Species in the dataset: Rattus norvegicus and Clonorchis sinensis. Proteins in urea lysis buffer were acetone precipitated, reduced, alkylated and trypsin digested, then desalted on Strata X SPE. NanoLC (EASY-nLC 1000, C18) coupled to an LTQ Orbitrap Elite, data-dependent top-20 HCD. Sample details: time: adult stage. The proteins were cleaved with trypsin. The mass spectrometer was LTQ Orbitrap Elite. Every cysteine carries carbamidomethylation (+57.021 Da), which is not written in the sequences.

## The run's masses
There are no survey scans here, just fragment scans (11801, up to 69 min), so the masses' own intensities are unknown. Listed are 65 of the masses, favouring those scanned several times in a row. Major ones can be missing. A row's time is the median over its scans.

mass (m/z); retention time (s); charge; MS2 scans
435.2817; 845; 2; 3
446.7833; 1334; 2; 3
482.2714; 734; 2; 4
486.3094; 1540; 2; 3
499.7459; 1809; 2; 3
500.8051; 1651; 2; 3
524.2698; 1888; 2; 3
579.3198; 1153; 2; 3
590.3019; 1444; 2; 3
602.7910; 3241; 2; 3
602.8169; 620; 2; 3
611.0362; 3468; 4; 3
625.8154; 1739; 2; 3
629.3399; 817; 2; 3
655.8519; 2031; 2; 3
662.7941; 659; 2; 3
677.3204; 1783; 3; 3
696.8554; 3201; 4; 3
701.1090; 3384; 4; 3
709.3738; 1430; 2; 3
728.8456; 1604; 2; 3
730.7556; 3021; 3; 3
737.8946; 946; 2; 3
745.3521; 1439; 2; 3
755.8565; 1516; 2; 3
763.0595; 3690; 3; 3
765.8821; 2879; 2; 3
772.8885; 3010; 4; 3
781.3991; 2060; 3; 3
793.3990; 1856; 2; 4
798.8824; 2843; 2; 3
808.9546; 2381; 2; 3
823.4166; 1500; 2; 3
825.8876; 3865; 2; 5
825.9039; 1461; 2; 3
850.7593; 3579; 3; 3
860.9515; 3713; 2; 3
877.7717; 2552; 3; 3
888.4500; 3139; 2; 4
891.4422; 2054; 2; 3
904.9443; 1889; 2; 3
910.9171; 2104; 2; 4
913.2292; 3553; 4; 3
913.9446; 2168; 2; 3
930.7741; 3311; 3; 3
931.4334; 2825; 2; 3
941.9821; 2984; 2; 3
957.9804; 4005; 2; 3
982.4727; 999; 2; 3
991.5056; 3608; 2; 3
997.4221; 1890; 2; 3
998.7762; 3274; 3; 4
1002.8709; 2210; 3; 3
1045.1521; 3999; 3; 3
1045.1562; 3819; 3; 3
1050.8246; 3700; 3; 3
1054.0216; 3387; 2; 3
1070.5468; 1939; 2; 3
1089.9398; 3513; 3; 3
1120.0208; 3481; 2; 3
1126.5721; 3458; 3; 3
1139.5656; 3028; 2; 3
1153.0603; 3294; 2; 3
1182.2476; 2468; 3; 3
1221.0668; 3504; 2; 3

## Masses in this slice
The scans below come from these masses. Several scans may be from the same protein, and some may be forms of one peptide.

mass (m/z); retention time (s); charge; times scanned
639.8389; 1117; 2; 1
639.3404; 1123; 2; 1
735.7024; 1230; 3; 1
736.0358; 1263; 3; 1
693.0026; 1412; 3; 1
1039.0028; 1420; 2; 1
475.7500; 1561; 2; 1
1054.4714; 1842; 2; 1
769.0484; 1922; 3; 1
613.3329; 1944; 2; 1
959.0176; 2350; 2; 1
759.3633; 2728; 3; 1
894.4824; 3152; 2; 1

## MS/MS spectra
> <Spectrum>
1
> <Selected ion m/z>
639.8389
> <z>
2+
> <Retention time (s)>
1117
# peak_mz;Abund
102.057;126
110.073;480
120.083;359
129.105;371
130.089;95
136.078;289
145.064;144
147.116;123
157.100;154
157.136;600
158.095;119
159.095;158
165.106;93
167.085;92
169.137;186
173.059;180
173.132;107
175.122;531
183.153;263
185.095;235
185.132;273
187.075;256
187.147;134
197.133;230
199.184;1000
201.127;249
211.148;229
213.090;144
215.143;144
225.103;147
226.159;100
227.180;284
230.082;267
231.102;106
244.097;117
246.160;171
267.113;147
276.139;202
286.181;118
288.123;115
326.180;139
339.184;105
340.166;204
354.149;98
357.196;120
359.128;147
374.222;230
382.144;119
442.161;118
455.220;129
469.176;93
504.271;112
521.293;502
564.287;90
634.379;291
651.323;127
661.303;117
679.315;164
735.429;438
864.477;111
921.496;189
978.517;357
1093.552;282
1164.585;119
Suggested sequence: LAN(deam)GGETLFQAR picked at isotope +1
Probability: 65%
Alternative assignments: LANGGETLFQAR picked at isotope +2, 20%
Peak assignments for the first candidate:
ion	m/z
imm. E	102.057
imm. F	120.083
a2+	157.136
y1-NH3+	158.095
y1+	175.122
b2+	185.132
int. N(deam)GG	230.082
int. AN(deam)G	244.097
y2+	246.160
int. GET	288.123
y3-NH3+	357.196
int. N(deam)GGE	359.128
y3+	374.222
y4-NH3+	504.271
y4+	521.293
y5+	634.379
y6+	735.429
y7+	864.477
y8+	921.496
y9+	978.517
y10+	1093.552
y11+	1164.585

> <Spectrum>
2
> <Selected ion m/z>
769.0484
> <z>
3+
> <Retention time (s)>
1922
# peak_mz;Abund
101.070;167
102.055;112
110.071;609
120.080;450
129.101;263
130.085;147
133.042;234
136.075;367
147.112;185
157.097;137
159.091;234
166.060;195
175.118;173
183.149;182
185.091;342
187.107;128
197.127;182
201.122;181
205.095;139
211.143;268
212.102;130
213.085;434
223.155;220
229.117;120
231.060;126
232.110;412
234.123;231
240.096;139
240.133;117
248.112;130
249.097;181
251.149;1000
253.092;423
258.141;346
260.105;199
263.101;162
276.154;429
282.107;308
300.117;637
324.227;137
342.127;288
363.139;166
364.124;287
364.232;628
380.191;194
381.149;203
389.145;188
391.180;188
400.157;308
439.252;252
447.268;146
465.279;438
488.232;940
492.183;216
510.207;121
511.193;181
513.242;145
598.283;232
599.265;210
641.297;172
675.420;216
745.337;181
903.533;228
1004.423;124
Suggested sequence: LHLTPLLDPSDVCVEQPDEK
Probability: 99%
Alternative assignments: nothing close
Peak assignments:
ion	m/z
imm. Q	101.070
imm. E	102.055
imm. H	110.071
y1-H2O+	129.101
y1-NH3+	130.085
imm. C(cam)	133.042
y1+	147.112
a2+	223.155
b2+	251.149
y2-H2O+	258.141
y2+	276.154
int. DPS-H2O	282.107
int. DPS	300.117
int. PLL	324.227
int. PDE	342.127
b3+	364.232
int. CVE	389.145
y3+	391.180
int. PLLD	439.252
b4-H2O+	447.268
b4+	465.279
y4+	488.232
y5-H2O+	598.283
y5-NH3+	599.265
b6+	675.420
y6+	745.337
b8+	903.533
y8+	1004.423

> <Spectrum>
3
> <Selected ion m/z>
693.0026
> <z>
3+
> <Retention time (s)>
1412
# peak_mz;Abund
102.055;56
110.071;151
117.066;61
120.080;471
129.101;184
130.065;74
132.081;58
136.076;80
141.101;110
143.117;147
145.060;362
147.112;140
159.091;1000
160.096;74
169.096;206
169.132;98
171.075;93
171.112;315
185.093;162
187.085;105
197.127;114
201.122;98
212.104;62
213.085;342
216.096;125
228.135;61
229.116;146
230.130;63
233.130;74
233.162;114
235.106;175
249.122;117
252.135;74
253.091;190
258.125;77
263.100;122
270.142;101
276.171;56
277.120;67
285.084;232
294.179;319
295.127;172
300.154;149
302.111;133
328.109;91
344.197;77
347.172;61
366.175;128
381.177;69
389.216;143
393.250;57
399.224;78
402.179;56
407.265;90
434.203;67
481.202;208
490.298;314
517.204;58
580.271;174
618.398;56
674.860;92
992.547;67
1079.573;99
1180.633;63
Suggested sequence: SGAWDPDPATSGGPYKPVFK
Probability: 99%
Alternative assignments: nothing close
Peak assignments:
ion	m/z
a2+	117.066
imm. F	120.080
y1-H2O+	129.101
imm. Y	136.076
b2+	145.060
y1+	147.112
imm. W	159.091
y3++	197.127
b3+	216.096
int. PAT	270.142
y2+	294.179
int. DPD	328.109
int. PVF	344.197
int. PDPA	381.177
int. PYK	389.216
y3+	393.250
b4+	402.179
y4+	490.298
b5+	517.204
y5+	618.398
y13++	674.860
y9+	992.547
y10+	1079.573
y11+	1180.633

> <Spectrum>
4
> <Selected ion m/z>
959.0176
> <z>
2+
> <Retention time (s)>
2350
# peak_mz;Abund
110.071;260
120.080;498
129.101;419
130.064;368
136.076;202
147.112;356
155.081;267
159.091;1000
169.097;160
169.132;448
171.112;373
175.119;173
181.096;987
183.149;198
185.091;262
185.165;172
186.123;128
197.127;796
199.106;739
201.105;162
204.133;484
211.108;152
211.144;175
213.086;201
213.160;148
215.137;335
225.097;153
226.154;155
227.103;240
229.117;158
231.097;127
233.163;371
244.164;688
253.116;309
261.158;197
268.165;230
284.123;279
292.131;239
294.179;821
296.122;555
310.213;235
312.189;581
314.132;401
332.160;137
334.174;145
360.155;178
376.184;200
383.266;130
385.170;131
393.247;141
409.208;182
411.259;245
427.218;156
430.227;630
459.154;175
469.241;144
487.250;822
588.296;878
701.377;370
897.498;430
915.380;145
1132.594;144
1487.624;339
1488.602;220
Suggested sequence: IFDPTLVYAPVITGPEGK
Probability: 99%
Alternative assignments: nothing close
Peak assignments:
ion	m/z
imm. F	120.080
y1-H2O+	129.101
imm. Y	136.076
y1+	147.112
y2-H2O+	186.123
y2+	204.133
a2+	233.163
b2+	261.158
int. APV	268.165
int. GPE	284.123
int. PTL-H2O	294.179
int. DPT-H2O	296.122
int. PVI	310.213
int. PTL	312.189
int. DPT	314.132
int. YAP	332.160
int. VYA	334.174
int. FDP	360.155
b3+	376.184
int. TGPE	385.170
int. PTLV	411.259
int. DPTL	427.218
y4+	430.227
y5-H2O+	469.241
y5+	487.250
y6+	588.296
y7+	701.377
y9+	897.498

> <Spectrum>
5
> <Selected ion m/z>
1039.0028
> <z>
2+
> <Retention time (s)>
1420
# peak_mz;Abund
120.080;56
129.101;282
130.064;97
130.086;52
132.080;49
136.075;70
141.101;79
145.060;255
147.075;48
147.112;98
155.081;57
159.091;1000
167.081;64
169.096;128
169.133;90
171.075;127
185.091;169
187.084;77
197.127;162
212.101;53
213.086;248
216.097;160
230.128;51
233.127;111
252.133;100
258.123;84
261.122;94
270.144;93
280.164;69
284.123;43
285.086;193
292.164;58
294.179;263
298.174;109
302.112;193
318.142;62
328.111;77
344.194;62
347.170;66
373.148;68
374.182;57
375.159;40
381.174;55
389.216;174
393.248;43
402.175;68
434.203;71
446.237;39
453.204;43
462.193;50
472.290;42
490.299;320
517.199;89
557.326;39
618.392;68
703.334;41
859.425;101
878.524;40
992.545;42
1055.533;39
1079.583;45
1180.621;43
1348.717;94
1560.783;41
The same neutral mass as scan 3, in a different charge state and at about the same time. The peaks in common include scan 3's y1+, y2+, y3+, y4+, y5+, y9+, y10+ and y11+.
Suggested sequence: SGAWDPDPATSGGPYKPVFK
Probability: 99%
Alternative assignments: nothing close
Peak assignments:
ion	m/z
imm. F	120.080
y1-H2O+	129.101
y1-NH3+	130.086
imm. Y	136.075
int. PA-CO	141.101
b2+	145.060
y1+	147.112
int. GP	155.081
imm. W	159.091
int. PA	169.096
int. PV-CO	169.133
int. DP-CO	185.091
int. PV	197.127
int. GGP	212.101
int. DP	213.086
b3+	216.097
int. AW-CO	230.128
int. PY-CO	233.127
int. PAT-H2O	252.133
int. AW	258.123
int. PY	261.122
int. PAT	270.144
int. DPA	284.123
int. YK	292.164
y2+	294.179
int. WD	302.112
int. GPY	318.142
int. DPD	328.111
int. PVF	344.194
int. AWD	373.148
a4+	374.182
int. PDPA	381.174
int. PYK	389.216
y3+	393.248
b4+	402.175
int. GPYK	446.237
y4-H2O+	472.290
y4+	490.299
b5+	517.199
y5+	618.392
y9+	992.545
y10+	1079.583
y11+	1180.621
y13+	1348.717
y15+	1560.783

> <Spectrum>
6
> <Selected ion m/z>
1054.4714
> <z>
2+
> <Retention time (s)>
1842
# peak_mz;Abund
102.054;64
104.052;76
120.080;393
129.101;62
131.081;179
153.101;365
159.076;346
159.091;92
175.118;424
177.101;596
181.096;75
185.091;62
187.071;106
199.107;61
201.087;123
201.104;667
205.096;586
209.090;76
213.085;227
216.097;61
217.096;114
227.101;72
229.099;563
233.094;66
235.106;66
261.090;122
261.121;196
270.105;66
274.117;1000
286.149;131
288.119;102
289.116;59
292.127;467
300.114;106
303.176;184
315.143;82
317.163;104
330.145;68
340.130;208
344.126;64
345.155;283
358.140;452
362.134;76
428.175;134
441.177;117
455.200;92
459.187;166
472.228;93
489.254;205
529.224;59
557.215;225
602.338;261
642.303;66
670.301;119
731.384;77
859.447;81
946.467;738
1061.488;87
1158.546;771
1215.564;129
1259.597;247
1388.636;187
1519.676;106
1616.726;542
Suggested sequence: GFSAEPMETPDSQELWQR
Probability: 99%
Alternative assignments: nothing close
Peak assignments:
ion	m/z
imm. E	102.054
imm. M	104.052
imm. F	120.080
int. SA-CO	131.081
int. SA	159.076
imm. W	159.091
y1+	175.118
a2+	177.101
int. TP-H2O	181.096
int. PD-CO	185.091
int. TP	199.107
int. AE	201.087
int. PM-CO	201.104
b2+	205.096
int. EP-H2O	209.090
int. PD	213.085
int. SQ	216.097
int. FS-H2O	217.096
int. EP	227.101
int. PM	229.099
int. ME-CO	233.094
int. FS	235.106
int. ME	261.090
int. SAE-H2O	270.105
b3-H2O+	274.117
y2-NH3+	286.149
int. SAE	288.119
b3+	292.127
y2+	303.176
int. WQ	315.143
int. EPM-H2O	340.130
int. MET-H2O	344.126
b4-H2O+	345.155
int. EPM	358.140
int. MET	362.134
int. PDSQ	428.175
int. PMET	459.187
y3-NH3+	472.228
y3+	489.254
int. PDSQE	557.215
y4+	602.338
int. PDSQEL	670.301
y5+	731.384
y7+	946.467
y8+	1061.488
y9+	1158.546
y10+	1259.597
y11+	1388.636
y12+	1519.676
y13+	1616.726

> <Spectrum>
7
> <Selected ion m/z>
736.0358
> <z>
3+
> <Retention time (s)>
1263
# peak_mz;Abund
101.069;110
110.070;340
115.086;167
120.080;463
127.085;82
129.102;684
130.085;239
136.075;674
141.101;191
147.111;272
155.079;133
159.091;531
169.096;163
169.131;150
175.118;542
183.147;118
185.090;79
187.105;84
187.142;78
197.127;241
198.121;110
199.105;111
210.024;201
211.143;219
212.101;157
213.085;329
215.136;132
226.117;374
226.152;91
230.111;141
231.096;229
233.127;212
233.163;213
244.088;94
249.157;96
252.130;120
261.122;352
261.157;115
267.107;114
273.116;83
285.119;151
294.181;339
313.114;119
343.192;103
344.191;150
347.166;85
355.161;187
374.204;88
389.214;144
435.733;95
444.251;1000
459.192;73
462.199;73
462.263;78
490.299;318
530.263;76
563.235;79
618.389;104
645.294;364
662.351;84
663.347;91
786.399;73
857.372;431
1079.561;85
Suggested sequence: KSGAWDPDPATSGGPYKPVFK picked at isotope +1
Probability: 90%
Alternative assignments: nothing close
Peak assignments:
ion	m/z
imm. F	120.080
y1-H2O+	129.102
y1-NH3+	130.085
imm. Y	136.075
y1+	147.111
imm. W	159.091
y3++	197.127
b2-H2O+	198.121
b2-NH3+	199.105
int. GGP	212.101
y2+	294.181
b4+	344.191
int. PYK	389.214
y4+	490.299
b5+	530.263
y5+	618.389
b6+	645.294
b8+	857.372

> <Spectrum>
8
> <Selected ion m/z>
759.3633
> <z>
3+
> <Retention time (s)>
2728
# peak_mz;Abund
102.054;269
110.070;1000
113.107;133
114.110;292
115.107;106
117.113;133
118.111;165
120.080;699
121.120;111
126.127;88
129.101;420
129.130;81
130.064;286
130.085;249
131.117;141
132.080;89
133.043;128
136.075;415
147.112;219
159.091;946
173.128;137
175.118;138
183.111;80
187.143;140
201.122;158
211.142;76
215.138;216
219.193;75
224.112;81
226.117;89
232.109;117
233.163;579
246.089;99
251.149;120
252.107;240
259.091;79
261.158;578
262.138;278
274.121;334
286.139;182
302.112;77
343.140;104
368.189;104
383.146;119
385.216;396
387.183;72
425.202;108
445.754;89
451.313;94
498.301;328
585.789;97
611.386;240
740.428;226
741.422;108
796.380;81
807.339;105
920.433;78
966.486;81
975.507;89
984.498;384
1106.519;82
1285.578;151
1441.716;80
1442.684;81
Suggested sequence: RLDLIEEDWDALHNMYDK
Probability: 90%
Alternative assignments: nothing close
Peak assignments:
ion	m/z
imm. E	102.054
imm. H	110.070
y1-H2O+	129.101
y1-NH3+	130.085
imm. Y	136.075
y1+	147.112
imm. W	159.091
y2+	262.138
b3-NH3+	368.189
int. HNM	383.146
b3+	385.216
y3+	425.202
b4+	498.301
b9++	585.789
b5+	611.386
b6+	740.428
y6+	807.339
y7+	920.433
b8-H2O+	966.486
b8+	984.498

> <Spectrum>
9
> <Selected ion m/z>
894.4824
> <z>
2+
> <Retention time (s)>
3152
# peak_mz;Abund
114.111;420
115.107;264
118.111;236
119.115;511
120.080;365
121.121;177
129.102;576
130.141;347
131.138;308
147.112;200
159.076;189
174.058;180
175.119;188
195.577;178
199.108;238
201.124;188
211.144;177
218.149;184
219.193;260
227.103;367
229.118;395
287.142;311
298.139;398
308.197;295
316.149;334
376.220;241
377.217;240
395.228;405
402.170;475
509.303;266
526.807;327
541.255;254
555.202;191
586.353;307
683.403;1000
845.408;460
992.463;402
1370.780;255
Suggested sequence: (ac)-MIDSLKDFIPPLSAAK
Probability: 99%
Alternative assignments: nothing close
Peak assignments:
ion	m/z
imm. F	120.080
y1-H2O+	129.102
y1+	147.112
b1+	174.058
y2-NH3+	201.124
y2+	218.149
b2+	287.142
int. IDS-H2O	298.139
int. IPP	308.197
int. IDS	316.149
y4+	376.220
int. PPLS	395.228
b3+	402.170
y6+	586.353
y7+	683.403
b7+	845.408
b8+	992.463

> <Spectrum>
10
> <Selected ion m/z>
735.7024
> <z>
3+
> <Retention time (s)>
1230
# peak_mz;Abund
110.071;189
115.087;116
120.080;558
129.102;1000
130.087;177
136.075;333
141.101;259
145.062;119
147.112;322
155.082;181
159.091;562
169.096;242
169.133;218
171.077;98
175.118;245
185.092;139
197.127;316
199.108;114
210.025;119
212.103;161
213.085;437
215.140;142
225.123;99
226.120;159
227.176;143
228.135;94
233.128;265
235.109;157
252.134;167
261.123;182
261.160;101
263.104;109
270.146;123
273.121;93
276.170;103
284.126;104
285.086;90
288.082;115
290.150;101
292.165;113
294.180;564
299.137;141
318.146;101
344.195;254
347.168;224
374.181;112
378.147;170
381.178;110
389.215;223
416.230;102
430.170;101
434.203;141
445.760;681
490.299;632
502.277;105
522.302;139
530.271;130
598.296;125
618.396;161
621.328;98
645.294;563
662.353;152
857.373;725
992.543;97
Compared with scan 5, this peptide measures about 128.09 Da heavier. Recurring here: that scan's y1+, y2+, y4+, y5+ and y9+. Moved by the same mass: scan 5's b3+ to 344.195 (b4+ here), b4+ to 530.271 (b5+ here), b5+ to 645.294 (b6+ here).
Suggested sequence: KSGAWDPDPATSGGPYKPVFK
Probability: 99%
Alternative assignments: nothing close
Peak assignments:
ion	m/z
imm. F	120.080
y1-H2O+	129.102
y1-NH3+	130.087
imm. Y	136.075
y1+	147.112
imm. W	159.091
y3++	197.127
b2-NH3+	199.108
int. GGP	212.103
int. PAT-H2O	252.134
int. PAT	270.146
y2-H2O+	276.170
y2+	294.180
int. GPY	318.146
b4+	344.195
int. PDPA	381.178
int. PYK	389.215
int. GAWD	430.170
y4+	490.299
a5+	502.277
b5+	530.271
y5+	618.396
b6+	645.294
b8+	857.373
y9+	992.543

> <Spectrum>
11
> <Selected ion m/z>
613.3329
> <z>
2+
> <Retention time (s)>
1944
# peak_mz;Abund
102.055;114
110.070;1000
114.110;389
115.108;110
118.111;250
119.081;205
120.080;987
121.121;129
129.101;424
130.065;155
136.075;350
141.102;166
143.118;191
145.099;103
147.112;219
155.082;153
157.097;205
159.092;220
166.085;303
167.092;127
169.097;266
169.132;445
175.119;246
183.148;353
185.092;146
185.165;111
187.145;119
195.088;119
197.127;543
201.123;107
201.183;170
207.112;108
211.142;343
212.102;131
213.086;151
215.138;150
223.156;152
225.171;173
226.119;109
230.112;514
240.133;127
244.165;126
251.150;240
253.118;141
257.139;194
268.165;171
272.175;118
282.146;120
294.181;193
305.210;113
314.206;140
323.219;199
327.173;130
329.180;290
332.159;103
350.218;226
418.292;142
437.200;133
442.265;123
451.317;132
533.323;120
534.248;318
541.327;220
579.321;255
Suggested sequence: TQVIHIPPSSF
Probability: 99%
Alternative assignments: nothing close
Peak assignments:
ion	m/z
imm. H	110.070
imm. F	120.080
y1+	166.085
b2-H2O+	212.102
b2-NH3+	213.086
b2+	230.112
y2+	253.118
b3+	329.180
int. VIH	350.218
y4+	437.200
b4+	442.265
y5+	534.248
b5+	579.321

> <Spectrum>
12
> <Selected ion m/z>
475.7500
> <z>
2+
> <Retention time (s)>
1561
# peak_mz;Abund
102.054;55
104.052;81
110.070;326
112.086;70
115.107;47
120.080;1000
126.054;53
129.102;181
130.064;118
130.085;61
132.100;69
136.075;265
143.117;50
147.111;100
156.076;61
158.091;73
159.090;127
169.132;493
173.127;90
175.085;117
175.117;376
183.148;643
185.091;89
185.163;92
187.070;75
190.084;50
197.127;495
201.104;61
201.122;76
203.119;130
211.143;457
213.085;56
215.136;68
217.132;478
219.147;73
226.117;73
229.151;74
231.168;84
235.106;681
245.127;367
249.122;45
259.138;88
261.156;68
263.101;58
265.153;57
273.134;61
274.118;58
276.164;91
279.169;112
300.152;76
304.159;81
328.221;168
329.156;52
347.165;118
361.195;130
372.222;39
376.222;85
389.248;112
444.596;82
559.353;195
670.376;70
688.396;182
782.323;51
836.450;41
Suggested sequence: DFEGLLTR
Probability: 70%
Alternative assignments: another sequence or form, 30%
Peak assignments:
ion	m/z
imm. E	102.054
imm. R-NH3	112.086
imm. F	120.080
y1-NH3+	158.091
y1+	175.117
a2+	235.106
y2-NH3+	259.138
b2+	263.101
y2+	276.164
int. EGL	300.152
int. LLT	328.221
y3-NH3+	372.222
y3+	389.248
y5+	559.353
y6-H2O+	670.376
y6+	688.396

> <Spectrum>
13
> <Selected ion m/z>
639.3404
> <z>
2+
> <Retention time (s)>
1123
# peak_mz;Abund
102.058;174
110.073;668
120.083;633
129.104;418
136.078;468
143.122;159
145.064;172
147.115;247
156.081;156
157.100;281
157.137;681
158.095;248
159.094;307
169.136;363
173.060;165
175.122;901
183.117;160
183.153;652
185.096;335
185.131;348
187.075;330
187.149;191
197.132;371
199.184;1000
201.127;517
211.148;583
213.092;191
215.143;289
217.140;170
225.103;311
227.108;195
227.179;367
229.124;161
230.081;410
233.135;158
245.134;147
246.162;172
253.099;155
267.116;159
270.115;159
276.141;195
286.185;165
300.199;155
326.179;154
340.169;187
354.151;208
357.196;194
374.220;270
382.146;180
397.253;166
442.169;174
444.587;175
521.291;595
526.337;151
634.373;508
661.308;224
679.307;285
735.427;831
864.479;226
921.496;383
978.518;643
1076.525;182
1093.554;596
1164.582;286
Suggested sequence: LAN(deam)GGETLFQAR
Probability: 80%
Alternative assignments: LANGGETLFQAR picked at isotope +1, 10%
Peak assignments for the first candidate:
ion	m/z
imm. E	102.058
imm. F	120.083
a2+	157.137
y1-NH3+	158.095
y1+	175.122
b2+	185.131
int. N(deam)GG	230.081
y2+	246.162
y3-NH3+	357.196
y3+	374.220
y4+	521.291
y5+	634.373
y6+	735.427
y7+	864.479
y8+	921.496
y9+	978.518
y10-NH3+	1076.525
y10+	1093.554
y11+	1164.582

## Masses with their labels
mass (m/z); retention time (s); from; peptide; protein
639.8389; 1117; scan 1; LAN(deam)GGETLFQAR picked at isotope +1 (uncertain); Spectrin beta chain (A0A419PFY3)
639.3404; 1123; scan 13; LAN(deam)GGETLFQAR (uncertain); Spectrin beta chain (A0A419PFY3)
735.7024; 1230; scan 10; KSGAWDPDPATSGGPYKPVFK; N(4)-(Beta-N-acetylglucosaminyl)-L-asparaginase (A0A8T1MIU9)
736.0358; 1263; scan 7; KSGAWDPDPATSGGPYKPVFK picked at isotope +1; N(4)-(Beta-N-acetylglucosaminyl)-L-asparaginase (A0A8T1MIU9)
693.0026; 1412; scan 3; SGAWDPDPATSGGPYKPVFK; N(4)-(Beta-N-acetylglucosaminyl)-L-asparaginase (A0A8T1MIU9)
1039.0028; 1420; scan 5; SGAWDPDPATSGGPYKPVFK; N(4)-(Beta-N-acetylglucosaminyl)-L-asparaginase (A0A8T1MIU9)
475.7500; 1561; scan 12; DFEGLLTR (uncertain); Spectrin beta chain (A0A419PFY3), if the peptide is right
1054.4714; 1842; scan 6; GFSAEPMETPDSQELWQR; N(4)-(Beta-N-acetylglucosaminyl)-L-asparaginase (A0A8T1MIU9)
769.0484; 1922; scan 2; LHLTPLLDPSDVCVEQPDEK; Spectrin beta chain (A0A419PFY3)
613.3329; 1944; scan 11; TQVIHIPPSSF; N(4)-(Beta-N-acetylglucosaminyl)-L-asparaginase (A0A8T1MIU9)
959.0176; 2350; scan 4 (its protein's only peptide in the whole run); IFDPTLVYAPVITGPEGK; Hemicentin-1 (G7YQD0) (rests on one peptide)
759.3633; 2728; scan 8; RLDLIEEDWDALHNMYDK; Spectrin beta chain (A0A419PFY3)
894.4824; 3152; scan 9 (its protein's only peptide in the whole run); (ac)-MIDSLKDFIPPLSAAK; ATP-dependent (S)-NAD(P)H-hydrate dehydratase (A0A8T1M7Q2) (rests on one peptide)

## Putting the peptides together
- Scans 1, 2, 8 and 13: 3 peptides of Spectrin beta chain (CSKR_100645, A0A419PFY3). These scans cover residues 244-263, 1147-1164 and 2254-2265 of its 2331 residues. Scan 12 may belong here too.
- Scans 3, 5, 6, 7, 10 and 11: 4 peptides of N(4)-(Beta-N-acetylglucosaminyl)-L-asparaginase (CSKR_203949, A0A8T1MIU9). These scans cover residues 130-147, 159-179 and 328-338 of its 340 residues.